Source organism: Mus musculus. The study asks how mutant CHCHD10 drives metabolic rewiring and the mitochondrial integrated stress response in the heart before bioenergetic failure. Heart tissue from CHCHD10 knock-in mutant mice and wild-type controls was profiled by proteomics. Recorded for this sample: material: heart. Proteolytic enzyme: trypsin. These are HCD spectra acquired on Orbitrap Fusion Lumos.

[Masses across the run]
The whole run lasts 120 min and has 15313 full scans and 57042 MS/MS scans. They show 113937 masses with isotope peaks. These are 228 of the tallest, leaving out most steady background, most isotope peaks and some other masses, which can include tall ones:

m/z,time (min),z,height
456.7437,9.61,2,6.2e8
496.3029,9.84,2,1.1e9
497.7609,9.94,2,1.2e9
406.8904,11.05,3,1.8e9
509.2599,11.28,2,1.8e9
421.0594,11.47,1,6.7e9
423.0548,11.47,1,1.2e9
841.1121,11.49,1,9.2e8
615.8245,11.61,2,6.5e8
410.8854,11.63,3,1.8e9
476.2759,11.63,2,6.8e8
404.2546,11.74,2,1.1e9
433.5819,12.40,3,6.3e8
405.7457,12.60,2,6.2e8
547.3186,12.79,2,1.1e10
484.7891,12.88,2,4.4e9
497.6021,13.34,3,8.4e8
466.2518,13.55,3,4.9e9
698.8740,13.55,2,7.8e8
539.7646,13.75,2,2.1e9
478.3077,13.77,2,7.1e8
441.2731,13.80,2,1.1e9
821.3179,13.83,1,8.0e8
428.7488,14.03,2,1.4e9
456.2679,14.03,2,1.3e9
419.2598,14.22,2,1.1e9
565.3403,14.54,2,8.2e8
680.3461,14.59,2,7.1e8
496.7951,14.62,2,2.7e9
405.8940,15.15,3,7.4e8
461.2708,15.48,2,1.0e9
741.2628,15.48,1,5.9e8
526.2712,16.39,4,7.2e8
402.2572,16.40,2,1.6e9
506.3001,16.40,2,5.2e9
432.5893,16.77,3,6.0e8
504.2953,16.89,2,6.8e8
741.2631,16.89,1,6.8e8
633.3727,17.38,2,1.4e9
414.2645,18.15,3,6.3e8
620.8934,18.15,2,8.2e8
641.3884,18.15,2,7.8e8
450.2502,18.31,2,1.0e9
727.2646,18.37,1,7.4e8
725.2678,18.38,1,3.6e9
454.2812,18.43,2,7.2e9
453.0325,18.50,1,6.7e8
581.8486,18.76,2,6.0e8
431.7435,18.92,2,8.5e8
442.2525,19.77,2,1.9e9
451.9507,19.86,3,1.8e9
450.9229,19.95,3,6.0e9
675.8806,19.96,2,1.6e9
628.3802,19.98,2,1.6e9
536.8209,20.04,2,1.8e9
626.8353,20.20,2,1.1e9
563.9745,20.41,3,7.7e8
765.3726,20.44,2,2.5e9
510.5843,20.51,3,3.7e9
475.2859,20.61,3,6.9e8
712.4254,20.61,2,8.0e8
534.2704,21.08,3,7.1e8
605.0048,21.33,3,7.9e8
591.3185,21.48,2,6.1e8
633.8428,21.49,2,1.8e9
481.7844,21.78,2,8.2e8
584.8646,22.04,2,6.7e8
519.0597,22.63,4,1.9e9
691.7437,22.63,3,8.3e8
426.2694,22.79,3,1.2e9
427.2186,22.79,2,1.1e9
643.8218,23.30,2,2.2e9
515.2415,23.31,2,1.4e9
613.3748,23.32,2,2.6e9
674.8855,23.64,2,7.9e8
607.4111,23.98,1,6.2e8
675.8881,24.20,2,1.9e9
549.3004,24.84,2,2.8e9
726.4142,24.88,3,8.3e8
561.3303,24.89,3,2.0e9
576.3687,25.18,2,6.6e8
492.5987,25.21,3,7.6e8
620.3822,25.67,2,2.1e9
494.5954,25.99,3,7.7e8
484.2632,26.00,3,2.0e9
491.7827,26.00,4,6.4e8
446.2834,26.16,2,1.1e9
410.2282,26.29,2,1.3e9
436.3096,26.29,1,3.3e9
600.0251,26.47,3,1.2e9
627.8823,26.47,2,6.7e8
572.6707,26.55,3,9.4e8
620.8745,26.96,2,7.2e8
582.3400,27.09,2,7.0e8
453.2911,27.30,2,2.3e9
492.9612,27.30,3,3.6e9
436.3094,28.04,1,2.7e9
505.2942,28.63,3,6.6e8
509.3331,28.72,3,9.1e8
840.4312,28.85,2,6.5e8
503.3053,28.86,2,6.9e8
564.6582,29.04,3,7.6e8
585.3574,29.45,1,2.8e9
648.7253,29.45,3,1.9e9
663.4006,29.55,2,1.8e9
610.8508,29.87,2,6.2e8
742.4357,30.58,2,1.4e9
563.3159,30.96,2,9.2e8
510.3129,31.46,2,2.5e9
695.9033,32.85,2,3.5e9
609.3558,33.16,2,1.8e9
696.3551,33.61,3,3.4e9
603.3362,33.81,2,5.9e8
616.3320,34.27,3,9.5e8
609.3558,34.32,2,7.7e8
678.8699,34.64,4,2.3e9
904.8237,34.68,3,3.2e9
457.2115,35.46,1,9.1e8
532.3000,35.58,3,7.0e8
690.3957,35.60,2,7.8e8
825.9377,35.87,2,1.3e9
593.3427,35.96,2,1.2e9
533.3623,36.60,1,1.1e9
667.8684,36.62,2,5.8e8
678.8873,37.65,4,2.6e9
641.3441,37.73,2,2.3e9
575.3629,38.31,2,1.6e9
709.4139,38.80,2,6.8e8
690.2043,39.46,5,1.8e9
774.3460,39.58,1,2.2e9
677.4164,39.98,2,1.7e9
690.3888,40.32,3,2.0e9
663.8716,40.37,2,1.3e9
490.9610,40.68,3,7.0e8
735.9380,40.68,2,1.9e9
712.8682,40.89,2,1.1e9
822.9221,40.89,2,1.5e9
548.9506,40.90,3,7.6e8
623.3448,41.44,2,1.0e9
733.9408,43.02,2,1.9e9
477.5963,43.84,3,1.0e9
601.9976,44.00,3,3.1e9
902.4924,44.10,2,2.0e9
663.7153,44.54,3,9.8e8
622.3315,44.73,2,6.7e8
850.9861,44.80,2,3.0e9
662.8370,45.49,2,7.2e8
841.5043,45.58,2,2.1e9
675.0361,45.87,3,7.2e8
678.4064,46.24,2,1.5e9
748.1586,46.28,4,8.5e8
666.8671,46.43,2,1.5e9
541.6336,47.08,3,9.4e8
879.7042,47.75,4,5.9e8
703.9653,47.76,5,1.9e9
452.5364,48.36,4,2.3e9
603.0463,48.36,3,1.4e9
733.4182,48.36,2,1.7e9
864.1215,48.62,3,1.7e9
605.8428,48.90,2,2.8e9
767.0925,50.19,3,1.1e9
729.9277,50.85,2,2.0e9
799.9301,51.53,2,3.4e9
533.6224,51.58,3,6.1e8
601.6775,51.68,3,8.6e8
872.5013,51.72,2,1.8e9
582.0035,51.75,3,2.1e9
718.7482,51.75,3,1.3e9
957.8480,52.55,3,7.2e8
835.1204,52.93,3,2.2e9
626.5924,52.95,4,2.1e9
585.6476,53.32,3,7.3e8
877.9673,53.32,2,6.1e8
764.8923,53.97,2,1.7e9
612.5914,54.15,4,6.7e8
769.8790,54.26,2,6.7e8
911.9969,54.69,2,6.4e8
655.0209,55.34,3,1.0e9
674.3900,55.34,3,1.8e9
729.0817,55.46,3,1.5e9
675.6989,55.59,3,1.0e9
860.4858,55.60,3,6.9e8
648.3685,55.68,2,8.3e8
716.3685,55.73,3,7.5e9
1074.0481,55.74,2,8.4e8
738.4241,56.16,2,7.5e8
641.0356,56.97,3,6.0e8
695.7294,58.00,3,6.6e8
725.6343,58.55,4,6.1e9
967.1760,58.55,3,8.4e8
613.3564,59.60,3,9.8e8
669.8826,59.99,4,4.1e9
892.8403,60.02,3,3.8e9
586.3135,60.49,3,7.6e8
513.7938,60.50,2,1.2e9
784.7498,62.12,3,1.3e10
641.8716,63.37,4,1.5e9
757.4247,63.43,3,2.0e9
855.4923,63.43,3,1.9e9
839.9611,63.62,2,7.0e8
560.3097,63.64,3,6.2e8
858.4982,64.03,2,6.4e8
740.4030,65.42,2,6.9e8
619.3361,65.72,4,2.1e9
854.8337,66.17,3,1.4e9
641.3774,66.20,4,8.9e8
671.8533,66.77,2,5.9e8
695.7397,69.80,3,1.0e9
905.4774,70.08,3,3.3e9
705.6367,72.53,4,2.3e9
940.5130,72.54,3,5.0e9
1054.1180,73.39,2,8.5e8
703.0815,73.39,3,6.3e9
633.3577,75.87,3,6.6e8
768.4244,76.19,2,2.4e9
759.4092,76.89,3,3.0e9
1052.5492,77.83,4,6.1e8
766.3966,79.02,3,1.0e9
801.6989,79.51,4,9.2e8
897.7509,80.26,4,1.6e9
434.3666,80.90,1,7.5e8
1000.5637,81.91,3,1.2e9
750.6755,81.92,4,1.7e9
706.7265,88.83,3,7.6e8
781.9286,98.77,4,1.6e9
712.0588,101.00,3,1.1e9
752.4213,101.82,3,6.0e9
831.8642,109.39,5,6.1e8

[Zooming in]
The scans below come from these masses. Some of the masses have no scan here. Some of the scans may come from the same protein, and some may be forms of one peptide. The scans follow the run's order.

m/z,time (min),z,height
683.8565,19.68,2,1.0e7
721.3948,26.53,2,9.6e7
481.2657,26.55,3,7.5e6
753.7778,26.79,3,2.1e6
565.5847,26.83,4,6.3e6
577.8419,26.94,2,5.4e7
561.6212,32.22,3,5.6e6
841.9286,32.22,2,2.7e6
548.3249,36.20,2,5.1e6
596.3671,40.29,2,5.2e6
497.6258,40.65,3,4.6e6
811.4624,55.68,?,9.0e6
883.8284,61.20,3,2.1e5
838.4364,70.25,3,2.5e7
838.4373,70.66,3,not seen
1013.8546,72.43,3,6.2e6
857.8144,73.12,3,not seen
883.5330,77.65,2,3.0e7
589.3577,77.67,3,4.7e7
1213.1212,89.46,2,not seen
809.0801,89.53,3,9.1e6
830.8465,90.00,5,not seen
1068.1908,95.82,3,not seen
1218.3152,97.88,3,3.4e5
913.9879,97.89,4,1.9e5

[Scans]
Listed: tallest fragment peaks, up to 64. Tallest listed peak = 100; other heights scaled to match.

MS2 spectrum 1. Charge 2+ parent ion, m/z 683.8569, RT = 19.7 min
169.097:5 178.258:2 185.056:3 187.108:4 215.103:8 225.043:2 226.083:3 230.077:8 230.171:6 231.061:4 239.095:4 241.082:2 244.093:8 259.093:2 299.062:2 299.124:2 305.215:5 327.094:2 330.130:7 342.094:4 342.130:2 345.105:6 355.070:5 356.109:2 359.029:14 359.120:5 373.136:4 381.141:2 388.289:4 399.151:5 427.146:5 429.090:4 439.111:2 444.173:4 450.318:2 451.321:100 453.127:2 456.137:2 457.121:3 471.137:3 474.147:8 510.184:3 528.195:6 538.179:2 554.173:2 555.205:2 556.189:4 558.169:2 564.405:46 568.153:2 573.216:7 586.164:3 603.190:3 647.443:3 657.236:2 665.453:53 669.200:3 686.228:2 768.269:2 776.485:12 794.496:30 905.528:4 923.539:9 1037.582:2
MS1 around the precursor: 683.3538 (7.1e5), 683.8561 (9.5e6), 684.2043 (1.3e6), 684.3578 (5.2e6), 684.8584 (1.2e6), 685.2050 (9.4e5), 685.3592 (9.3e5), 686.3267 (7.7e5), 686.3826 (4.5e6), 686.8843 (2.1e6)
Top candidate: VDDNEETIK[TMTpro] 99%
Protein: Adenylate kinase isoenzyme 1 (Ak1, Q9R0Y5)
Explained peaks:
169.097 5 n/a
178.258 2 n/a
185.056 3 n/a
187.108 4 a2
215.103 8 b2
225.043 2 n/a
226.083 3 internal NE-H2O
230.077 8 internal DN
230.171 6 n/a
231.061 4 internal DD
239.095 4 n/a
241.082 2 internal EE-H2O
244.093 8 internal NE
259.093 2 internal EE
299.062 2 n/a
299.124 2 n/a
305.215 5 intact tag
327.094 2 n/a
330.130 7 b3
342.094 4 n/a
342.130 2 n/a
345.105 6 internal DDN
355.070 5 n/a
356.109 2 n/a
359.029 14 n/a
359.120 5 internal DNE
373.136 4 internal NEE
381.141 2 n/a
388.289 4 n/a
399.151 5 n/a
427.146 5 b4-NH3
429.090 4 n/a
439.111 2 n/a
444.173 4 b4
450.318 2 n/a
451.321 100 y1
453.127 2 n/a
456.137 2 n/a
457.121 3 n/a
471.137 3 n/a
474.147 8 internal DDNE
510.184 3 n/a
528.195 6 n/a
538.179 2 n/a
554.173 2 n/a
555.205 2 b5-H2O
556.189 4 b5-NH3
558.169 2 n/a
564.405 46 y2
568.153 2 n/a
573.216 7 b5
586.164 3 n/a
603.190 3 n/a
647.443 3 y3-H2O
657.236 2 n/a
665.453 53 y3
669.200 3 n/a
686.228 2 n/a
768.269 2 n/a
776.485 12 y4-H2O
794.496 30 y4
905.528 4 y5-H2O
923.539 9 y5
1037.582 2 y6

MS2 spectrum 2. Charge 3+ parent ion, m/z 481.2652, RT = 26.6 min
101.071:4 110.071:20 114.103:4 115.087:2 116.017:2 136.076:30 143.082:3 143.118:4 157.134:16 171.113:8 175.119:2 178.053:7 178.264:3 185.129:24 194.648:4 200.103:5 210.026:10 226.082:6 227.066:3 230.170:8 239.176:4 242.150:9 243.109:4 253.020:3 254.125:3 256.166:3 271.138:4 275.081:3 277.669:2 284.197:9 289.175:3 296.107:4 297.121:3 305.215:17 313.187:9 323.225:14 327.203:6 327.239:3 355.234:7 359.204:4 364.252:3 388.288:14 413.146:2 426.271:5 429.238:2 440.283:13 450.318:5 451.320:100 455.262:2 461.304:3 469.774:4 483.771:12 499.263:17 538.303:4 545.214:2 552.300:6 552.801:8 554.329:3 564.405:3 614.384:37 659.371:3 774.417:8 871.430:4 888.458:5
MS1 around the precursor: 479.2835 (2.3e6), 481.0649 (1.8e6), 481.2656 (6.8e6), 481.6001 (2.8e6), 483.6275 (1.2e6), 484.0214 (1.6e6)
Top candidate: IAVAAQNC[Carbamidomethyl]YK[TMTpro] 99%
Protein: Triosephosphate isomerase (Tpi1, P17751)
Explained peaks:
101.071 4 immonium Q
110.071 20 n/a
114.103 4 n/a
115.087 2 internal AA-CO
116.017 2 n/a
136.076 30 immonium Y
143.082 3 internal AA
143.118 4 internal AV-CO
157.134 16 a2
171.113 8 internal AV
175.119 2 n/a
178.053 7 n/a
178.264 3 n/a
185.129 24 b2
194.648 4 n/a
200.103 5 internal AQ
210.026 10 n/a
226.082 6 n/a
227.066 3 n/a
230.170 8 n/a
239.176 4 n/a
242.150 9 internal AVA
243.109 4 internal QN
253.020 3 n/a
254.125 3 n/a
256.166 3 n/a
271.138 4 n/a
275.081 3 internal NC[Carbamidomethyl]
277.669 2 n/a
284.197 9 b3
289.175 3 n/a
296.107 4 n/a
297.121 3 n/a
305.215 17 intact tag
313.187 9 internal AVAA
323.225 14 n/a
327.203 6 n/a
327.239 3 a4
355.234 7 b4
359.204 4 n/a
364.252 3 n/a
388.288 14 n/a
413.146 2 n/a
426.271 5 b5
429.238 2 n/a
440.283 13 n/a
450.318 5 n/a
451.320 100 y1
455.262 2 n/a
461.304 3 n/a
469.774 4 n/a
483.771 12 n/a
499.263 17 n/a
538.303 4 n/a
545.214 2 n/a
552.300 6 n/a
552.801 8 n/a
554.329 3 b6
564.405 3 n/a
614.384 37 y2
659.371 3 n/a
774.417 8 y3
871.430 4 y4-NH3
888.458 5 y4

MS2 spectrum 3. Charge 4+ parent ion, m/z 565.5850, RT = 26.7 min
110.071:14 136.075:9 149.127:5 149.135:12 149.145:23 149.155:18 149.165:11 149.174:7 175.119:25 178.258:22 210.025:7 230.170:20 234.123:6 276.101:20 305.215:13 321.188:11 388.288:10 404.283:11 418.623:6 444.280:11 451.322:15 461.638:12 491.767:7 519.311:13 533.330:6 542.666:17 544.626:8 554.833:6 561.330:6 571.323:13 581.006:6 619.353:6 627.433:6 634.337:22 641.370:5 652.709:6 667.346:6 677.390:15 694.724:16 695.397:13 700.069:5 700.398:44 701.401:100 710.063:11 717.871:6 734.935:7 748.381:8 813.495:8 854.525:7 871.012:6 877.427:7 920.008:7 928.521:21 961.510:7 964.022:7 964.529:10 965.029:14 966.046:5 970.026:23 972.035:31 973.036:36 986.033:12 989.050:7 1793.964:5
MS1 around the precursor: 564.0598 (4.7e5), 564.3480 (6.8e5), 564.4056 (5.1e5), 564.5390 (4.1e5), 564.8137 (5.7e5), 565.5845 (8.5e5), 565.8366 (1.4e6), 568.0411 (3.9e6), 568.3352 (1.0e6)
Top candidate: [TMTpro]-VDDNEETIK[TMTpro]K[TMTpro]R 99%
Protein: Adenylate kinase isoenzyme 1 (Ak1, Q9R0Y5)
Explained peaks:
110.071 14 n/a
136.075 9 n/a
149.127 5 n/a
149.135 12 n/a
149.145 23 n/a
149.155 18 n/a
149.165 11 n/a
149.174 7 n/a
175.119 25 y1
178.258 22 n/a
210.025 7 n/a
230.170 20 n/a
234.123 6 n/a
276.101 20 n/a
305.215 13 intact tag
321.188 11 n/a
388.288 10 n/a
404.283 11 b1
418.623 6 y5+++
444.280 11 n/a
451.322 15 n/a
461.638 12 y6+++
491.767 7 n/a
519.311 13 b2
533.330 6 n/a
542.666 17 y8+++
544.626 8 n/a
554.833 6 n/a
561.330 6 parent-NH3++++
571.323 13 n/a
581.006 6 y9+++
619.353 6 y10+++
627.433 6 y5++
634.337 22 b3
641.370 5 n/a
652.709 6 n/a
667.346 6 n/a
677.390 15 n/a
694.724 16 n/a
695.397 13 n/a
700.069 5 n/a
700.398 44 n/a
701.401 100 n/a
710.063 11 n/a
717.871 6 n/a
734.935 7 n/a
748.381 8 b4
813.495 8 y8++
854.525 7 n/a
871.012 6 y9++
877.427 7 b5
920.008 7 y10-NH3++
928.521 21 y10++
961.510 7 n/a
964.022 7 n/a
964.529 10 n/a
965.029 14 n/a
966.046 5 n/a
970.026 23 n/a
972.035 31 n/a
973.036 36 n/a
986.033 12 n/a
989.050 7 n/a
1793.964 5 n/a

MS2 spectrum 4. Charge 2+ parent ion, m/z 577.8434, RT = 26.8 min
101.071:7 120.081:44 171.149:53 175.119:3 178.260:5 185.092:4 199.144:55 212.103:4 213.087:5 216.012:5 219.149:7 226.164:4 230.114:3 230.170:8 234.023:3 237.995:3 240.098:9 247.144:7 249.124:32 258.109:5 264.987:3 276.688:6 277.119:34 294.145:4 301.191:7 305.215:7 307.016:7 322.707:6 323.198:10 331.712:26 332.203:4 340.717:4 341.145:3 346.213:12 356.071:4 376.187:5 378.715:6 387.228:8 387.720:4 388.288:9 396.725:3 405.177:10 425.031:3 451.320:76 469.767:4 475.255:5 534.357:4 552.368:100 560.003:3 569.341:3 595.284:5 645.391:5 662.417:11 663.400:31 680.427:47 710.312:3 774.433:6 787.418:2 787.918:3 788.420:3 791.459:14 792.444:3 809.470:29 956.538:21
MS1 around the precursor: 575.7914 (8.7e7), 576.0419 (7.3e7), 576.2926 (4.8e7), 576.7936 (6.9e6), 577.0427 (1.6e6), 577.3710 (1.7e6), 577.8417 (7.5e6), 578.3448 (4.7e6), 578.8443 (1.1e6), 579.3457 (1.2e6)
Top candidate: VVFEQTK[TMTpro] 99%
Protein: Triosephosphate isomerase (Tpi1, P17751)
Explained peaks:
101.071 7 immonium Q
120.081 44 immonium F
171.149 53 a2
175.119 3 n/a
178.260 5 n/a
185.092 4 n/a
199.144 55 b2
212.103 4 internal QT-H2O
213.087 5 n/a
216.012 5 n/a
219.149 7 internal VF-CO
226.164 4 n/a
230.114 3 internal QT
230.170 8 n/a
234.023 3 n/a
237.995 3 n/a
240.098 9 internal EQ-H2O
247.144 7 internal VF
249.124 32 internal FE-CO
258.109 5 internal EQ
264.987 3 n/a
276.688 6 n/a
277.119 34 internal FE
294.145 4 n/a
301.191 7 n/a
305.215 7 intact tag
307.016 7 n/a
322.707 6 n/a
323.198 10 n/a
331.712 26 n/a
332.203 4 n/a
340.717 4 n/a
341.145 3 n/a
346.213 12 b3
356.071 4 n/a
376.187 5 internal VFE
378.715 6 n/a
387.228 8 n/a
387.720 4 n/a
388.288 9 n/a
396.725 3 y4-NH3++
405.177 10 internal FEQ
425.031 3 n/a
451.320 76 y1
469.767 4 y5-H2O++
475.255 5 b4
534.357 4 y2-H2O
552.368 100 y2
560.003 3 n/a
569.341 3 n/a
595.284 5 n/a
645.391 5 n/a
662.417 11 y3-H2O
663.400 31 y3-NH3
680.427 47 y3
710.312 3 n/a
774.433 6 n/a
787.418 2 n/a
787.918 3 n/a
788.420 3 n/a
791.459 14 y4-H2O
792.444 3 y4-NH3
809.470 29 y4
956.538 21 y5

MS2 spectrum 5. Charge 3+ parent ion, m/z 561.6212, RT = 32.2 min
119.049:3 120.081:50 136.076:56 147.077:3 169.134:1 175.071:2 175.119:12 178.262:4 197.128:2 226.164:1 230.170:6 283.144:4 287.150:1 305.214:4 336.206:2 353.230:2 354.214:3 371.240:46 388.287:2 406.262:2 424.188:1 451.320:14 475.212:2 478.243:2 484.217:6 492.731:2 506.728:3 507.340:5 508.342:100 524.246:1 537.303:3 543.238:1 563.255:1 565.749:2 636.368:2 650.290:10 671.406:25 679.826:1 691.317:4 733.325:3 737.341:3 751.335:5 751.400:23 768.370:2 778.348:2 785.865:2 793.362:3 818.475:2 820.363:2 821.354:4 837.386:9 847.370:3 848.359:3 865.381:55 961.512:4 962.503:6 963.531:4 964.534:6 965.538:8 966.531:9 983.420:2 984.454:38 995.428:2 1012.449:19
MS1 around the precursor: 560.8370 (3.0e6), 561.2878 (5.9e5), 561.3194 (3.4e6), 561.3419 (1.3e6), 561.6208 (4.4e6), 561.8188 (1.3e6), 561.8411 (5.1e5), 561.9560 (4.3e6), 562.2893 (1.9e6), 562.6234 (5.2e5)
Top candidate: SSFRGDTNFYGK[TMTpro] 99%
Protein: Methylmalonate-semialdehyde/malonate-semialdehyde dehydrogenase [acylating], mitochondrial (Aldh6a1, Q9EQ20)
Explained peaks:
119.049 3 n/a
120.081 50 immonium F
136.076 56 immonium Y
147.077 3 a2
169.134 1 n/a
175.071 2 b2
175.119 12 n/a
178.262 4 n/a
197.128 2 n/a
226.164 1 y1++
230.170 6 n/a
283.144 4 n/a
287.150 1 n/a
305.214 4 intact tag
336.206 2 y3++
353.230 2 n/a
354.214 3 n/a
371.240 46 n/a
388.287 2 n/a
406.262 2 n/a
424.188 1 b8-H2O++
451.320 14 y1
475.212 2 n/a
478.243 2 b4
484.217 6 n/a
492.731 2 n/a
506.728 3 b9++
507.340 5 n/a
508.342 100 y2
524.246 1 n/a
537.303 3 n/a
543.238 1 n/a
563.255 1 n/a
565.749 2 n/a
636.368 2 n/a
650.290 10 b6
671.406 25 y3
679.826 1 n/a
691.317 4 n/a
733.325 3 b7-H2O
737.341 3 n/a
751.335 5 b7
751.400 23 n/a
768.370 2 n/a
778.348 2 n/a
785.865 2 n/a
793.362 3 n/a
818.475 2 y4
820.363 2 n/a
821.354 4 n/a
837.386 9 a8
847.370 3 b8-H2O
848.359 3 b8-NH3
865.381 55 b8
961.512 4 n/a
962.503 6 n/a
963.531 4 n/a
964.534 6 n/a
965.538 8 n/a
966.531 9 n/a
983.420 2 n/a
984.454 38 a9
995.428 2 b9-NH3
1012.449 19 b9

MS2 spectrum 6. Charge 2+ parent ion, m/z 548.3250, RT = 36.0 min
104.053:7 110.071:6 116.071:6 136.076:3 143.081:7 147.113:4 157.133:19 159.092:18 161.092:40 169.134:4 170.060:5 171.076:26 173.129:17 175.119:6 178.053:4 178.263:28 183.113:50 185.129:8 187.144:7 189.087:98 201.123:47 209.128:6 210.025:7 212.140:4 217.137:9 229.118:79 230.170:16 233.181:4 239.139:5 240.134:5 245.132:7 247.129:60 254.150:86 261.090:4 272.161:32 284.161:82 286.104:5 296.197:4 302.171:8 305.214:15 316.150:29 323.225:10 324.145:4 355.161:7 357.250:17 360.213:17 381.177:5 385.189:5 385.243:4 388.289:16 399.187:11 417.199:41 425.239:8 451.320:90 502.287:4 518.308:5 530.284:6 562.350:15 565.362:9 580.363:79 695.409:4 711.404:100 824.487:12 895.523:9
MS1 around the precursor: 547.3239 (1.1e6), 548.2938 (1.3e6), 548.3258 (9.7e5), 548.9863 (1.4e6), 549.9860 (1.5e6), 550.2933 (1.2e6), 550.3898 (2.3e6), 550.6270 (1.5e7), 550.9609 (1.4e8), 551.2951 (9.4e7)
Top candidate: LSAIMEK[TMTpro] 98%
Protein: Adenylate kinase isoenzyme 1 (Ak1, Q9R0Y5)
Explained peaks:
104.053 7 immonium M
110.071 6 n/a
116.071 6 n/a
136.076 3 n/a
143.081 7 n/a
147.113 4 n/a
157.133 19 internal AI-CO
159.092 18 n/a
161.092 40 n/a
169.134 4 n/a
170.060 5 n/a
171.076 26 n/a
173.129 17 a2
175.119 6 n/a
178.053 4 n/a
178.263 28 n/a
183.113 50 b2-H2O
185.129 8 internal AI
187.144 7 n/a
189.087 98 n/a
201.123 47 b2
209.128 6 n/a
210.025 7 n/a
212.140 4 n/a
217.137 9 internal IM-CO
229.118 79 n/a
230.170 16 n/a
233.181 4 n/a
239.139 5 n/a
240.134 5 n/a
245.132 7 internal IM
247.129 60 n/a
254.150 86 b3-H2O
261.090 4 internal ME
272.161 32 b3
284.161 82 n/a
286.104 5 n/a
296.197 4 n/a
302.171 8 n/a
305.214 15 intact tag
316.150 29 n/a
323.225 10 n/a
324.145 4 n/a
355.161 7 n/a
357.250 17 a4
360.213 17 n/a
381.177 5 n/a
385.189 5 n/a
385.243 4 b4
388.289 16 n/a
399.187 11 n/a
417.199 41 n/a
425.239 8 n/a
451.320 90 y1
502.287 4 n/a
518.308 5 n/a
530.284 6 n/a
562.350 15 y2-H2O
565.362 9 n/a
580.363 79 y2
695.409 4 n/a
711.404 100 y3
824.487 12 y4
895.523 9 y5

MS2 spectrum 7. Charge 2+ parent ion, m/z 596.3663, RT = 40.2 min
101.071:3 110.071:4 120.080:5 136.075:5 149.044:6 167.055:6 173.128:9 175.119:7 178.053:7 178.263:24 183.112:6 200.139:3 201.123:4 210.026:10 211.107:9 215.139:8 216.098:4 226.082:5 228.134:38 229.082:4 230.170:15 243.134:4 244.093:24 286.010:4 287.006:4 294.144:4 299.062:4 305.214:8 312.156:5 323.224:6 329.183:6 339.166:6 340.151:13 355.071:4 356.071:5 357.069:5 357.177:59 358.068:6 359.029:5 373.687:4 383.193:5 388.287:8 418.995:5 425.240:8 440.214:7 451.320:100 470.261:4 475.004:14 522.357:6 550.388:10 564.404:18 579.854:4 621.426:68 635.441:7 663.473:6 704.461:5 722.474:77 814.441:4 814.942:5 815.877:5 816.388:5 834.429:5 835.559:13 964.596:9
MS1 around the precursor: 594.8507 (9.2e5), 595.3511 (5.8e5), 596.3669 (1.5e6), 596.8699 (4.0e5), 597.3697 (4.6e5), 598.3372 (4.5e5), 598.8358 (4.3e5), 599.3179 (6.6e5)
Top candidate: INELTGIK[TMTpro] 99%
Protein: 26S proteasome regulatory subunit 7 (Psmc2, P46471)
Explained peaks:
101.071 3 n/a
110.071 4 n/a
120.080 5 n/a
136.075 5 n/a
149.044 6 n/a
167.055 6 n/a
173.128 9 n/a
175.119 7 n/a
178.053 7 n/a
178.263 24 n/a
183.112 6 n/a
200.139 3 a2
201.123 4 n/a
210.026 10 n/a
211.107 9 b2-NH3
215.139 8 internal LT
216.098 4 internal NE-CO
226.082 5 internal NE-H2O
228.134 38 b2
229.082 4 n/a
230.170 15 n/a
243.134 4 internal EL
244.093 24 internal NE
286.010 4 n/a
287.006 4 n/a
294.144 4 n/a
299.062 4 n/a
305.214 8 intact tag
312.156 5 n/a
323.224 6 n/a
329.183 6 a3
339.166 6 b3-H2O
340.151 13 b3-NH3
355.071 4 n/a
356.071 5 n/a
357.069 5 n/a
357.177 59 b3
358.068 6 n/a
359.029 5 n/a
373.687 4 n/a
383.193 5 n/a
388.287 8 n/a
418.995 5 n/a
425.240 8 n/a
440.214 7 n/a
451.320 100 y1
470.261 4 b4
475.004 14 n/a
522.357 6 n/a
550.388 10 n/a
564.404 18 y2
579.854 4 n/a
621.426 68 y3
635.441 7 n/a
663.473 6 n/a
704.461 5 y4-H2O
722.474 77 y4
814.441 4 n/a
814.942 5 n/a
815.877 5 n/a
816.388 5 n/a
834.429 5 n/a
835.559 13 y5
964.596 9 y6

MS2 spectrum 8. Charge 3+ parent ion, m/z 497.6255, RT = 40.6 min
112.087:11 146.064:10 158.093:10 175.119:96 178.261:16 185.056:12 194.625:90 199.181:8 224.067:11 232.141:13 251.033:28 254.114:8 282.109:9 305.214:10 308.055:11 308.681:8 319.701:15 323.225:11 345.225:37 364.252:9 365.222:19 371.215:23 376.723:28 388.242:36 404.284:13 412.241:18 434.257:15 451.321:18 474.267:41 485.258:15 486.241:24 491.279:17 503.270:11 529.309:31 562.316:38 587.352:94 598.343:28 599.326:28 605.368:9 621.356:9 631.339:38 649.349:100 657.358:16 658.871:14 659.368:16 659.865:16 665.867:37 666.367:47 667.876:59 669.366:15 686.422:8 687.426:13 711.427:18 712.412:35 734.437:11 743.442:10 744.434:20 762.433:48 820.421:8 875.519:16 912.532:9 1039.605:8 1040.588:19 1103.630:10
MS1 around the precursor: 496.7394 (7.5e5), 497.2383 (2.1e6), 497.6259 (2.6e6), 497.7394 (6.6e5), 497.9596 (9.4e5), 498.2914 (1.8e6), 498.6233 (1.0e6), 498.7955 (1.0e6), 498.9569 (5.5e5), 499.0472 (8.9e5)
Top candidate: [TMTpro]-EGASILLDGRR 99%
Protein: Methylmalonate-semialdehyde/malonate-semialdehyde dehydrogenase [acylating], mitochondrial (Aldh6a1, Q9EQ20)
Explained peaks:
112.087 11 immonium R-NH3
146.064 10 n/a
158.093 10 y1-NH3
175.119 96 y1
178.261 16 n/a
185.056 12 n/a
194.625 90 y3++
199.181 8 n/a
224.067 11 n/a
232.141 13 n/a
251.033 28 n/a
254.114 8 n/a
282.109 9 n/a
305.214 10 intact tag
308.055 11 n/a
308.681 8 y5++
319.701 15 n/a
323.225 11 n/a
345.225 37 n/a
364.252 9 n/a
365.222 19 y6++
371.215 23 y3-NH3
376.723 28 n/a
388.242 36 y3
404.284 13 n/a
412.241 18 n/a
434.257 15 b1
451.321 18 n/a
474.267 41 n/a
485.258 15 y4-H2O
486.241 24 y4-NH3
491.279 17 b2
503.270 11 y4
529.309 31 y10++
562.316 38 b3
587.352 94 n/a
598.343 28 y5-H2O
599.326 28 y5-NH3
605.368 9 n/a
621.356 9 a4
631.339 38 b4-H2O
649.349 100 b4
657.358 16 n/a
658.871 14 n/a
659.368 16 n/a
659.865 16 n/a
665.867 37 n/a
666.367 47 n/a
667.876 59 n/a
669.366 15 n/a
686.422 8 n/a
687.426 13 n/a
711.427 18 y6-H2O
712.412 35 y6-NH3
734.437 11 a5
743.442 10 n/a
744.434 20 n/a
762.433 48 b5
820.421 8 n/a
875.519 16 b6
912.532 9 y8-NH3
1039.605 8 y10-H2O
1040.588 19 y10-NH3
1103.630 10 b8

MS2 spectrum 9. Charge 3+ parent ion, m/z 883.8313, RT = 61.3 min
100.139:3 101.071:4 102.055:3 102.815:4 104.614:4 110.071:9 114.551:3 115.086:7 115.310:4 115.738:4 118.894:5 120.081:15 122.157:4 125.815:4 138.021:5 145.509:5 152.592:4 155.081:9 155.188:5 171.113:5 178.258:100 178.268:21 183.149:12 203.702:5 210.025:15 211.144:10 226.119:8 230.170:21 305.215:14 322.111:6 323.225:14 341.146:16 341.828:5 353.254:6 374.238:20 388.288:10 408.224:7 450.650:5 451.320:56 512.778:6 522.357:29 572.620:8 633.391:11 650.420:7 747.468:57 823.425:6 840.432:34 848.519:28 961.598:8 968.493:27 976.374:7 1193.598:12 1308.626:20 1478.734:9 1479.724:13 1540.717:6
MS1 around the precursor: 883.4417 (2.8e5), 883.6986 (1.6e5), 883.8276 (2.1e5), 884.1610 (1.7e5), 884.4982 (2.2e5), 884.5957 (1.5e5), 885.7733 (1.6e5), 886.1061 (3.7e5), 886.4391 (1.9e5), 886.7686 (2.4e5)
Top candidate: NLRVNAGDQPGADLGPLITPQAK[TMTpro] 99%
Protein: Methylmalonate-semialdehyde/malonate-semialdehyde dehydrogenase [acylating], mitochondrial (Aldh6a1, Q9EQ20)
Explained peaks:
100.139 3 n/a
101.071 4 immonium Q
102.055 3 n/a
102.815 4 n/a
104.614 4 n/a
110.071 9 n/a
114.551 3 n/a
115.086 7 n/a
115.310 4 n/a
115.738 4 n/a
118.894 5 n/a
120.081 15 n/a
122.157 4 n/a
125.815 4 n/a
138.021 5 n/a
145.509 5 n/a
152.592 4 n/a
155.081 9 internal PG
155.188 5 n/a
171.113 5 internal LG
178.258 100 n/a
178.268 21 n/a
183.149 12 internal PL-CO
203.702 5 n/a
210.025 15 n/a
211.144 10 internal PL
226.119 8 internal QP
230.170 21 n/a
305.215 14 intact tag
322.111 6 n/a
323.225 14 n/a
341.146 16 internal DQP
341.828 5 n/a
353.254 6 n/a
374.238 20 y4++
388.288 10 n/a
408.224 7 n/a
450.650 5 n/a
451.320 56 y1
512.778 6 n/a
522.357 29 y2
572.620 8 n/a
633.391 11 y3-NH3
650.420 7 y3
747.468 57 y4
823.425 6 n/a
840.432 34 b8
848.519 28 y5
961.598 8 y6
968.493 27 b9
976.374 7 n/a
1193.598 12 b12
1308.626 20 b13
1478.734 9 b15
1479.724 13 n/a
1540.717 6 n/a

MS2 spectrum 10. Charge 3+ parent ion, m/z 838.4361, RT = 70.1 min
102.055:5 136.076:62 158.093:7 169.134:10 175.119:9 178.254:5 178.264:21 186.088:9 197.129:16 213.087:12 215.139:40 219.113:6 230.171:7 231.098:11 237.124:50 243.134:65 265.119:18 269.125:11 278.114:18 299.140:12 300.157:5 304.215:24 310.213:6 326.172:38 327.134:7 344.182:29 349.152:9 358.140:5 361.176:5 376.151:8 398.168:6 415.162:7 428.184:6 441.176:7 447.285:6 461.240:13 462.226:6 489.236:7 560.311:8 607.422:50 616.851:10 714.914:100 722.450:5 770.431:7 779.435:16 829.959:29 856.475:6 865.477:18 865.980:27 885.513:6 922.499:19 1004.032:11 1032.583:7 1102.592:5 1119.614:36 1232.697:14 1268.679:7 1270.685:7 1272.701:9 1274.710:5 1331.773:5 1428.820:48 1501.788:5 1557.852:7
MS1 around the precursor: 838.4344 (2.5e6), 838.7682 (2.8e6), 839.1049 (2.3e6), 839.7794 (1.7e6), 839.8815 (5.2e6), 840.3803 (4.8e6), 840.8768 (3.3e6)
Top candidate: LETYYNATEPVISFYDK[TMTpro]R 99%
Protein: Adenylate kinase isoenzyme 1 (Ak1, Q9R0Y5)
Explained peaks:
102.055 5 immonium E
136.076 62 immonium Y
158.093 7 y1-NH3
169.134 10 internal PV-CO
175.119 9 y1
178.254 5 n/a
178.264 21 n/a
186.088 9 internal NA
197.129 16 internal PV
213.087 12 internal ET-H2O
215.139 40 a2
219.113 6 n/a
230.171 7 n/a
231.098 11 internal ET
237.124 50 internal TY-CO
243.134 65 b2
265.119 18 internal TY
269.125 11 n/a
278.114 18 internal YN
299.140 12 internal YY-CO
300.157 5 n/a
304.215 24 y2++
310.213 6 internal PVI
326.172 38 b3-H2O
327.134 7 internal YY
344.182 29 b3
349.152 9 internal YNA
358.140 5 n/a
361.176 5 n/a
376.151 8 n/a
398.168 6 n/a
415.162 7 n/a
428.184 6 internal TYY
441.176 7 internal YYN
447.285 6 n/a
461.240 13 n/a
462.226 6 n/a
489.236 7 b4-H2O
560.311 8 y6++
607.422 50 y2
616.851 10 y7++
714.914 100 y9++
722.450 5 y3
770.431 7 y10-H2O++
779.435 16 y10++
829.959 29 y11++
856.475 6 y12-H2O++
865.477 18 y12++
865.980 27 y12++ iso1
885.513 6 y4
922.499 19 y13++
1004.032 11 y14++
1032.583 7 y5
1102.592 5 y6-NH3
1119.614 36 y6
1232.697 14 y7
1268.679 7 n/a
1270.685 7 n/a
1272.701 9 n/a
1274.710 5 n/a
1331.773 5 y8
1428.820 48 y9
1501.788 5 n/a
1557.852 7 y10

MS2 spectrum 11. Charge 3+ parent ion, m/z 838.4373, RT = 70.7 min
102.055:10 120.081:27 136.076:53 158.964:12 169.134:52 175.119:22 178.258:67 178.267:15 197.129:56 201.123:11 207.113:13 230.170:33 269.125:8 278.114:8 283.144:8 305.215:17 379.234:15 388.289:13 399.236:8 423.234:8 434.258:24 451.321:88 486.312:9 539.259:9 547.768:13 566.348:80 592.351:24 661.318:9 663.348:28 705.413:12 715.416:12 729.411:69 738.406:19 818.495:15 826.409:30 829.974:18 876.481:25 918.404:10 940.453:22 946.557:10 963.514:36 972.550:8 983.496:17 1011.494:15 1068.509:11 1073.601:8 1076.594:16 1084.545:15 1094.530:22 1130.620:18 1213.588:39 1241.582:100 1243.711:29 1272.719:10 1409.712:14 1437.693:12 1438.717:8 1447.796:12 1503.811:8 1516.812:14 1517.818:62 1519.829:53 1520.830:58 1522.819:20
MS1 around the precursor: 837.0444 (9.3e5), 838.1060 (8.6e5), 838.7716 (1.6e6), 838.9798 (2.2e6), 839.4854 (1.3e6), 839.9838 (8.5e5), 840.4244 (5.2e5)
Top candidate: RLETYYNATEPVISFYDK[TMTpro] 99%
Protein: Adenylate kinase isoenzyme 1 (Ak1, Q9R0Y5)
Explained peaks:
102.055 10 immonium E
120.081 27 immonium F
136.076 53 immonium Y
158.964 12 n/a
169.134 52 internal PV-CO
175.119 22 n/a
178.258 67 n/a
178.267 15 n/a
197.129 56 internal PV
201.123 11 internal IS
207.113 13 n/a
230.170 33 n/a
269.125 8 n/a
278.114 8 internal YN
283.144 8 n/a
305.215 17 intact tag
379.234 15 n/a
388.289 13 n/a
399.236 8 b3
423.234 8 n/a
434.258 24 n/a
451.321 88 y1
486.312 9 n/a
539.259 9 n/a
547.768 13 b9-H2O++
566.348 80 y2
592.351 24 n/a
661.318 9 n/a
663.348 28 b5
705.413 12 n/a
715.416 12 n/a
729.411 69 y3
738.406 19 n/a
818.495 15 n/a
826.409 30 b6
829.974 18 n/a
876.481 25 y4
918.404 10 n/a
940.453 22 b7
946.557 10 n/a
963.514 36 y5
972.550 8 n/a
983.496 17 a8
1011.494 15 b8
1068.509 11 n/a
1073.601 8 n/a
1076.594 16 y6
1084.545 15 n/a
1094.530 22 b9-H2O
1130.620 18 n/a
1213.588 39 a10
1241.582 100 b10
1243.711 29 n/a
1272.719 10 y8
1409.712 14 a12
1437.693 12 b12
1438.717 8 n/a
1447.796 12 n/a
1503.811 8 n/a
1516.812 14 n/a
1517.818 62 n/a
1519.829 53 n/a
1520.830 58 n/a
1522.819 20 n/a

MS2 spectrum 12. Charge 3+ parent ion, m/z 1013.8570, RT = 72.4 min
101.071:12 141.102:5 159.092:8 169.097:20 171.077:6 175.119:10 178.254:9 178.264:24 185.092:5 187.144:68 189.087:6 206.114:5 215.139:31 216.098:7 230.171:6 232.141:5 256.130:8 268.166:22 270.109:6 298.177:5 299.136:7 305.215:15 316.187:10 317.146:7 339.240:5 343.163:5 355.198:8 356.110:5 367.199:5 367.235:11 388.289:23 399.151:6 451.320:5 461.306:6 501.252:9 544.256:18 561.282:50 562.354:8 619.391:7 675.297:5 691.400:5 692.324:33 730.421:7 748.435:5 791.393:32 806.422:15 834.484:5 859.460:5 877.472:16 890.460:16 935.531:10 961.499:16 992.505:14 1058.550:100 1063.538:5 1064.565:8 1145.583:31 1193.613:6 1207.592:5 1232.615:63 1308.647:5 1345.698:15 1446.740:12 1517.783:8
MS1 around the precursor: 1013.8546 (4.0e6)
Top candidate: TITSQWK[TMTpro]EEDATLSSPAVVMPTMGR 99%
Protein: Methylmalonate-semialdehyde/malonate-semialdehyde dehydrogenase [acylating], mitochondrial (Aldh6a1, Q9EQ20)
Explained peaks:
101.071 12 immonium Q
141.102 5 internal PA-CO
159.092 8 immonium W
169.097 20 internal PA
171.077 6 internal TS-H2O
175.119 10 y1
178.254 9 n/a
178.264 24 n/a
185.092 5 internal SP
187.144 68 a2
189.087 6 internal TS
206.114 5 n/a
215.139 31 b2
216.098 7 internal SQ
230.171 6 n/a
232.141 5 y2
256.130 8 internal SPA
268.166 22 internal PAV
270.109 6 n/a
298.177 5 b3-H2O
299.136 7 internal TSQ-H2O
305.215 15 intact tag
316.187 10 b3
317.146 7 internal TSQ
339.240 5 n/a
343.163 5 internal SSPA
355.198 8 internal SPAV
356.110 5 n/a
367.199 5 n/a
367.235 11 internal PAVV
388.289 23 n/a
399.151 6 n/a
451.320 5 n/a
461.306 6 n/a
501.252 9 n/a
544.256 18 y5-NH3
561.282 50 y5
562.354 8 internal K[TMTpro]E
619.391 7 internal WK[TMTpro]
675.297 5 y6-NH3
691.400 5 internal K[TMTpro]EE
692.324 33 y6
730.421 7 internal WK[TMTpro]E-H2O
748.435 5 internal WK[TMTpro]E
791.393 32 y7
806.422 15 internal K[TMTpro]EED
834.484 5 internal SQWK[TMTpro]
859.460 5 n/a
877.472 16 internal WK[TMTpro]EE
890.460 16 y8
935.531 10 n/a
961.499 16 y9
992.505 14 n/a
1058.550 100 y10
1063.538 5 n/a
1064.565 8 n/a
1145.583 31 y11
1193.613 6 n/a
1207.592 5 n/a
1232.615 63 y12
1308.647 5 n/a
1345.698 15 y13
1446.740 12 y14
1517.783 8 y15

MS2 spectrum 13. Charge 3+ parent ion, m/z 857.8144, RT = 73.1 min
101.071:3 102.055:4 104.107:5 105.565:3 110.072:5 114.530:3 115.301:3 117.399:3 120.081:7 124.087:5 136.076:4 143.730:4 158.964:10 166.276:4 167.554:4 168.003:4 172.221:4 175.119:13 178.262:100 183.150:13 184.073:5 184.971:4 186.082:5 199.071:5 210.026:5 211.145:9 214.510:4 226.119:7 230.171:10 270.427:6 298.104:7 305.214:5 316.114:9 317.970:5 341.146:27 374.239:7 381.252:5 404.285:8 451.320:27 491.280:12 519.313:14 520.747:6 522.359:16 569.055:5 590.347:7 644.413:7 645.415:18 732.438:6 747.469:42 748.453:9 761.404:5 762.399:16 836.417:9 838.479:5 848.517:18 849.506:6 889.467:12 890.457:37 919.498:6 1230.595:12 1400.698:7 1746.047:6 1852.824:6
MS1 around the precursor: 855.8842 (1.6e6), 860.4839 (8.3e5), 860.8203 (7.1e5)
Against scan 9, the neutral mass is about 78.05 Da lighter. Recurring here: that scan's y1, y2, y4, y4++ and y5. Moved by the same mass: scan 9's b8 to 762.399 (b5 here), b9 to 890.457 (b6 here), b13 to 1230.595 (b10 here), b15 to 1400.698 (b12 here).
Top candidate: [TMTpro]-VN[Deamidated]AGDQPGADLGPLITPQAK[TMTpro] 99%
Protein: Methylmalonate-semialdehyde/malonate-semialdehyde dehydrogenase [acylating], mitochondrial (Aldh6a1, Q9EQ20)
Explained peaks:
101.071 3 immonium Q
102.055 4 n/a
104.107 5 n/a
105.565 3 n/a
110.072 5 n/a
114.530 3 n/a
115.301 3 n/a
117.399 3 n/a
120.081 7 n/a
124.087 5 n/a
136.076 4 n/a
143.730 4 n/a
158.964 10 n/a
166.276 4 n/a
167.554 4 n/a
168.003 4 n/a
172.221 4 n/a
175.119 13 n/a
178.262 100 n/a
183.150 13 n/a
184.073 5 n/a
184.971 4 n/a
186.082 5 n/a
199.071 5 n/a
210.026 5 n/a
211.145 9 n/a
214.510 4 n/a
226.119 7 internal PGA
230.171 10 n/a
270.427 6 n/a
298.104 7 n/a
305.214 5 intact tag
316.114 9 n/a
317.970 5 n/a
341.146 27 internal DQP
374.239 7 y4++
381.252 5 internal LGPL
404.285 8 b1
451.320 27 y1
491.280 12 n/a
519.313 14 b2
520.747 6 n/a
522.359 16 y2
569.055 5 n/a
590.347 7 b3
644.413 7 n/a
645.415 18 n/a
732.438 6 n/a
747.469 42 y4
748.453 9 n/a
761.404 5 n/a
762.399 16 b5
836.417 9 n/a
838.479 5 n/a
848.517 18 y5
849.506 6 n/a
889.467 12 n/a
890.457 37 b6
919.498 6 n/a
1230.595 12 b10
1400.698 7 b12
1746.047 6 n/a
1852.824 6 n/a

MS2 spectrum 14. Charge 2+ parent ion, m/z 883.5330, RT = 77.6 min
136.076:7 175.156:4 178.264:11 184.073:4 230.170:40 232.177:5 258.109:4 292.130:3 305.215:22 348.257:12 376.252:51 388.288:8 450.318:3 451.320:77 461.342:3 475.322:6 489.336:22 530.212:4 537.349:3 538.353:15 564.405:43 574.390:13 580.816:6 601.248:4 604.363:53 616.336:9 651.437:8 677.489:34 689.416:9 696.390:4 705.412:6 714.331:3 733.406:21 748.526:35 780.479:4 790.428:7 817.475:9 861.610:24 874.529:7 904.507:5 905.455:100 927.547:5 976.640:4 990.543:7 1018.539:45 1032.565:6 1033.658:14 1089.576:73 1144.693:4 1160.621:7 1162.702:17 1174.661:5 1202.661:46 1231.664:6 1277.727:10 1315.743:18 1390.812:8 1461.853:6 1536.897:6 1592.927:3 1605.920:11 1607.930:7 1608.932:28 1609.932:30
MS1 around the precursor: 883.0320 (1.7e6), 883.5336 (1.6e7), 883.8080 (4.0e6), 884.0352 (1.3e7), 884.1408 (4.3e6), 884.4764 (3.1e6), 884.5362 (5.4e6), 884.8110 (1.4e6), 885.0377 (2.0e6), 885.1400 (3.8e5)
Top candidate: [TMTpro]-ALDEGDIALLK[TMTpro] 99%
Protein: 26S proteasome regulatory subunit 7 (Psmc2, P46471)
Explained peaks:
136.076 7 n/a
175.156 4 n/a
178.264 11 n/a
184.073 4 n/a
230.170 40 n/a
232.177 5 n/a
258.109 4 n/a
292.130 3 n/a
305.215 22 intact tag
348.257 12 a1
376.252 51 b1
388.288 8 n/a
450.318 3 n/a
451.320 77 y1
461.342 3 a2
475.322 6 n/a
489.336 22 b2
530.212 4 n/a
537.349 3 n/a
538.353 15 n/a
564.405 43 y2
574.390 13 n/a
580.816 6 n/a
601.248 4 n/a
604.363 53 b3
616.336 9 n/a
651.437 8 n/a
677.489 34 y3
689.416 9 n/a
696.390 4 n/a
705.412 6 a4
714.331 3 n/a
733.406 21 b4
748.526 35 y4
780.479 4 n/a
790.428 7 b5
817.475 9 n/a
861.610 24 y5
874.529 7 parent-H2O++
904.507 5 n/a
905.455 100 b6
927.547 5 n/a
976.640 4 y6
990.543 7 a7
1018.539 45 b7
1032.565 6 n/a
1033.658 14 y7
1089.576 73 b8
1144.693 4 y8-H2O
1160.621 7 n/a
1162.702 17 y8
1174.661 5 a9
1202.661 46 b9
1231.664 6 n/a
1277.727 10 y9
1315.743 18 b10
1390.812 8 y10
1461.853 6 n/a
1536.897 6 n/a
1592.927 3 n/a
1605.920 11 n/a
1607.930 7 n/a
1608.932 28 n/a
1609.932 30 n/a

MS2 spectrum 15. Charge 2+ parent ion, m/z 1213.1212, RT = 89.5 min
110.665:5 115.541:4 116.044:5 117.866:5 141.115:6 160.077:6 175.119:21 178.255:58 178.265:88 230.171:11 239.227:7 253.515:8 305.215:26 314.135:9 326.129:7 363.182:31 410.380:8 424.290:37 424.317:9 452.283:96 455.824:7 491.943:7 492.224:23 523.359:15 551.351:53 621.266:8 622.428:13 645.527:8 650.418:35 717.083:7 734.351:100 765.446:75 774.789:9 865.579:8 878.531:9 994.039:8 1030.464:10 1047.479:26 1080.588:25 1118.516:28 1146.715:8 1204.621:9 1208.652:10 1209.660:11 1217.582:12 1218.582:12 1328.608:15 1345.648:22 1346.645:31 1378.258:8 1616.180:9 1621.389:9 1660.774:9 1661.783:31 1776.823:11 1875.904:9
Top candidate: [TMTpro]-FVVDLSDQVAPTDIEEGMR 99%
Protein: 26S proteasome regulatory subunit 7 (Psmc2, P46471)
Explained peaks:
110.665 5 n/a
115.541 4 n/a
116.044 5 n/a
117.866 5 n/a
141.115 6 n/a
160.077 6 n/a
175.119 21 y1
178.255 58 n/a
178.265 88 n/a
230.171 11 n/a
239.227 7 n/a
253.515 8 n/a
305.215 26 intact tag
314.135 9 internal PTD
326.129 7 n/a
363.182 31 y3
410.380 8 n/a
424.290 37 a1
424.317 9 n/a
452.283 96 b1
455.824 7 n/a
491.943 7 n/a
492.224 23 y4
523.359 15 a2
551.351 53 b2
621.266 8 y5
622.428 13 a3
645.527 8 n/a
650.418 35 b3
717.083 7 n/a
734.351 100 y6
765.446 75 b4
774.789 9 n/a
865.579 8 n/a
878.531 9 b5
994.039 8 n/a
1030.464 10 n/a
1047.479 26 y9
1080.588 25 b7
1118.516 28 y10
1146.715 8 n/a
1204.621 9 n/a
1208.652 10 b8
1209.660 11 b8 iso1
1217.582 12 y11
1218.582 12 y11 iso1
1328.608 15 y12-NH3
1345.648 22 y12
1346.645 31 y12 iso1
1378.258 8 n/a
1616.180 9 n/a
1621.389 9 n/a
1660.774 9 y15
1661.783 31 n/a
1776.823 11 n/a
1875.904 9 n/a

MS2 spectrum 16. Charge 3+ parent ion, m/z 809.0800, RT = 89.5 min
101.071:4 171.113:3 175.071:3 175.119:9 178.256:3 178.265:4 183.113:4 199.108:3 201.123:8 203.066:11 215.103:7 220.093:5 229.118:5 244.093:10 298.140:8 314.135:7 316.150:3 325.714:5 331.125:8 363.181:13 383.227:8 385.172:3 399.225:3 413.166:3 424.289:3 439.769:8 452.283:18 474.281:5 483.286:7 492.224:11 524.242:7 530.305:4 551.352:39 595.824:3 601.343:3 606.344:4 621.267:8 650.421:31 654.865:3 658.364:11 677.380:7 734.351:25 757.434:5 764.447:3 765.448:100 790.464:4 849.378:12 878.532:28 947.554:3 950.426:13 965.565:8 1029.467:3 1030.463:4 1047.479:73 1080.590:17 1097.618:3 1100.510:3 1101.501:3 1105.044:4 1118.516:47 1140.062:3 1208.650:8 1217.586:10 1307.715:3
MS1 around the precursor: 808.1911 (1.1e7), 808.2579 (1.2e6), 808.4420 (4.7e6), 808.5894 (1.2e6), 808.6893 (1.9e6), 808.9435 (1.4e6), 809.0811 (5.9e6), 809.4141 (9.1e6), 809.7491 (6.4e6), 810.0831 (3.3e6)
The same neutral mass as scan 15, in a different charge state and at about the same time. Shared peaks include scan 15's y1, y3, y4, y5, y6, y9, y10 and y11.
Top candidate: [TMTpro]-FVVDLSDQVAPTDIEEGMR 99%
Protein: 26S proteasome regulatory subunit 7 (Psmc2, P46471)
Explained peaks:
101.071 4 immonium Q
171.113 3 internal VA
175.071 3 internal SD-CO
175.119 9 y1
178.256 3 n/a
178.265 4 n/a
183.113 4 internal LS-H2O
199.108 3 internal PT
201.123 8 internal LS
203.066 11 internal SD
215.103 7 internal VD
220.093 5 n/a
229.118 5 internal DL
244.093 10 internal DQ
298.140 8 internal DLS-H2O
314.135 7 internal PTD
316.150 3 internal DLS
325.714 5 n/a
331.125 8 internal SDQ
363.181 13 y3
383.227 8 n/a
385.172 3 internal APTD
399.225 3 n/a
413.166 3 n/a
424.289 3 a1
439.769 8 n/a
452.283 18 b1
474.281 5 n/a
483.286 7 n/a
492.224 11 y4
524.242 7 y9++
530.305 4 n/a
551.352 39 b2
595.824 3 n/a
601.343 3 n/a
606.344 4 n/a
621.267 8 y5
650.421 31 b3
654.865 3 n/a
658.364 11 n/a
677.380 7 n/a
734.351 25 y6
757.434 5 n/a
764.447 3 n/a
765.448 100 b4
790.464 4 n/a
849.378 12 y7
878.532 28 b5
947.554 3 b6-H2O
950.426 13 y8
965.565 8 b6
1029.467 3 y9-H2O
1030.463 4 y9-H2O iso1
1047.479 73 y9
1080.590 17 b7
1097.618 3 n/a
1100.510 3 y10-H2O
1101.501 3 n/a
1105.044 4 n/a
1118.516 47 y10
1140.062 3 n/a
1208.650 8 b8
1217.586 10 y11
1307.715 3 b9
Likely co-fragmented peptide: [TMTpro]-VSDAISTQYPVVDHEFDAVVVGAGGAGLR (4+), giving y6 530.305, y7 601.343, b3 606.344, y8 658.364, b4 677.380, y9 757.434, b5 790.464

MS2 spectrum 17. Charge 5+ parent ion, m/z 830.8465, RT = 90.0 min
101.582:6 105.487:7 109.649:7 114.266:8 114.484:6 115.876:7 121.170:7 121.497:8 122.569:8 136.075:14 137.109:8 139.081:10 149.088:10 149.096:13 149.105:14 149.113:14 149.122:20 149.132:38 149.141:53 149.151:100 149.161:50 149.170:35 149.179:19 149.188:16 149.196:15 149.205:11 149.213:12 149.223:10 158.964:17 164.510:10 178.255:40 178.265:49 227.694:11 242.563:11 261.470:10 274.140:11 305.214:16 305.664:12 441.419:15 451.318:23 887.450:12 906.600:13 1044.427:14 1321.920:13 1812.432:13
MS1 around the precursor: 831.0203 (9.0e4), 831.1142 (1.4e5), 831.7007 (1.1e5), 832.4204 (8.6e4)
Top candidate: unknown

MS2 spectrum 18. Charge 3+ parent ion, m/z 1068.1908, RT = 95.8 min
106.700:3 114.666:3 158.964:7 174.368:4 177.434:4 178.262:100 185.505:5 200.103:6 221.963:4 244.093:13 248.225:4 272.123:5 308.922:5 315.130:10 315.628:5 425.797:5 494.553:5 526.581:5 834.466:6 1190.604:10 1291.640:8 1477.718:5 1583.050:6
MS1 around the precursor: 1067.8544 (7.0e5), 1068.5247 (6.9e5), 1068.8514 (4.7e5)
Top candidate: no peptide assigned

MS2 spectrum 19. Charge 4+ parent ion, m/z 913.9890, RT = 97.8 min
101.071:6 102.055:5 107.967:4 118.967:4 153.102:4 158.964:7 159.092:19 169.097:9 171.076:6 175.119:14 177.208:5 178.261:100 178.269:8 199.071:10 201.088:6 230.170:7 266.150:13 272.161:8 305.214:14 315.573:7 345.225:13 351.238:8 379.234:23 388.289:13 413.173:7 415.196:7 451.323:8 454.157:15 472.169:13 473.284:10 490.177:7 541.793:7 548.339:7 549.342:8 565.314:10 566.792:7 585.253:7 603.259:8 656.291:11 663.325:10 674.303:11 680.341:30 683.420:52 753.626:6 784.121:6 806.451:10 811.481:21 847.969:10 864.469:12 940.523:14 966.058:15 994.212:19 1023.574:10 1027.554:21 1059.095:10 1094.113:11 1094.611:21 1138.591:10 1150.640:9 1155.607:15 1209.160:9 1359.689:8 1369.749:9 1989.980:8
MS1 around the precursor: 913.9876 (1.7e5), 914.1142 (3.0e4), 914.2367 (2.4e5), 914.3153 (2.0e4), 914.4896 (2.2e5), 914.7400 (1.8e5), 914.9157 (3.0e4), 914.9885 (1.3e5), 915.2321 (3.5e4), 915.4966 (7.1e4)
Top candidate: ESDTGLAPPALWDLAADK[TMTpro]QTLQSEQPLQVAR 90%
Protein: 26S proteasome regulatory subunit 7 (Psmc2, P46471)
Explained peaks:
101.071 6 immonium Q
102.055 5 a1
107.967 4 n/a
118.967 4 n/a
153.102 4 n/a
158.964 7 n/a
159.092 19 immonium W
169.097 9 n/a
171.076 6 n/a
175.119 14 y1
177.208 5 n/a
178.261 100 n/a
178.269 8 n/a
199.071 10 b2-H2O
201.088 6 n/a
230.170 7 n/a
266.150 13 internal APP
272.161 8 internal TGL
305.214 14 intact tag
315.573 7 n/a
345.225 13 y3
351.238 8 n/a
379.234 23 internal LAPP
388.289 13 n/a
413.173 7 n/a
415.196 7 internal LWD
451.323 8 n/a
454.157 15 n/a
472.169 13 b5-H2O
473.284 10 y4
490.177 7 b5
541.793 7 n/a
548.339 7 n/a
549.342 8 n/a
565.314 10 internal PPALW
566.792 7 n/a
585.253 7 b6-H2O
603.259 8 b6
656.291 11 b7-H2O
663.325 10 n/a
674.303 11 b7
680.341 30 internal PPALWD
683.420 52 y6
753.626 6 n/a
784.121 6 n/a
806.451 10 n/a
811.481 21 y7
847.969 10 n/a
864.469 12 n/a
940.523 14 y8
966.058 15 n/a
994.212 19 n/a
1023.574 10 n/a
1027.554 21 y9
1059.095 10 n/a
1094.113 11 y17++
1094.611 21 y17++ iso1
1138.591 10 y10-NH3
1150.640 9 y18++
1155.607 15 y10
1209.160 9 n/a
1359.689 8 n/a
1369.749 9 y12
1989.980 8 n/a

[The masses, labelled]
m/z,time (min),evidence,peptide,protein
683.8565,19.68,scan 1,VDDNEETIK[TMTpro],Ak1
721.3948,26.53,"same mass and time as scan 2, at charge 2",IAVAAQNC[Carbamidomethyl]YK[TMTpro],Tpi1
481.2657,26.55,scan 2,IAVAAQNC[Carbamidomethyl]YK[TMTpro],Tpi1
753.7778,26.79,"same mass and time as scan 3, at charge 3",[TMTpro]-VDDNEETIK[TMTpro]K[TMTpro]R,Ak1
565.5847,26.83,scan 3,[TMTpro]-VDDNEETIK[TMTpro]K[TMTpro]R,Ak1
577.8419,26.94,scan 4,VVFEQTK[TMTpro],Tpi1
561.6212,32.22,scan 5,SSFRGDTNFYGK[TMTpro],Aldh6a1
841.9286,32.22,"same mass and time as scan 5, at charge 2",SSFRGDTNFYGK[TMTpro],Aldh6a1
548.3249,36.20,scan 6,LSAIMEK[TMTpro],Ak1
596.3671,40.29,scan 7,INELTGIK[TMTpro],Psmc2
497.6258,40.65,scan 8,[TMTpro]-EGASILLDGRR,Aldh6a1
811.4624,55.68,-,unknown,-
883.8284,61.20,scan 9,NLRVNAGDQPGADLGPLITPQAK[TMTpro],Aldh6a1
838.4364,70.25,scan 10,LETYYNATEPVISFYDK[TMTpro]R,Ak1
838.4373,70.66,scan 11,RLETYYNATEPVISFYDK[TMTpro],Ak1
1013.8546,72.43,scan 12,TITSQWK[TMTpro]EEDATLSSPAVVMPTMGR,Aldh6a1
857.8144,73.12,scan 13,[TMTpro]-VN[Deamidated]AGDQPGADLGPLITPQAK[TMTpro],Aldh6a1
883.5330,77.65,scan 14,[TMTpro]-ALDEGDIALLK[TMTpro],Psmc2
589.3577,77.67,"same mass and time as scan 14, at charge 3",[TMTpro]-ALDEGDIALLK[TMTpro],Psmc2
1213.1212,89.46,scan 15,[TMTpro]-FVVDLSDQVAPTDIEEGMR,Psmc2
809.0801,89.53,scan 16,[TMTpro]-FVVDLSDQVAPTDIEEGMR,Psmc2
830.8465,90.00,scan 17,unknown,-
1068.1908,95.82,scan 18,unknown,-
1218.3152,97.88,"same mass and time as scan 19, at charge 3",ESDTGLAPPALWDLAADK[TMTpro]QTLQSEQPLQVAR,Psmc2
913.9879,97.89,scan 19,ESDTGLAPPALWDLAADK[TMTpro]QTLQSEQPLQVAR,Psmc2

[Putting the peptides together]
- Scans 1, 3, 6, 10 and 11: 5 peptides of Adenylate kinase isoenzyme 1 (Ak1, Q9R0Y5). These scans cover residues 57-63 and 139-167 of its 194 residues.
- Scans 2 and 4: 2 peptides of Triosephosphate isomerase (Tpi1, P17751). These scans cover residues 60-69 and 143-149 of its 249 residues.
- Scans 5, 8, 9, 12 and 13: 5 peptides of Methylmalonate-semialdehyde/malonate-semialdehyde dehydrogenase [acylating], mitochondrial (Aldh6a1, Q9EQ20). These scans cover residues 342-364, 377-387, 489-500 and 511-535 of its 535 residues.
- Scans 7, 14, 15, 16 and 19: 4 peptides of 26S proteasome regulatory subunit 7 (Psmc2, P46471). These scans cover residues 24-34, 59-97 and 121-139 of its 433 residues.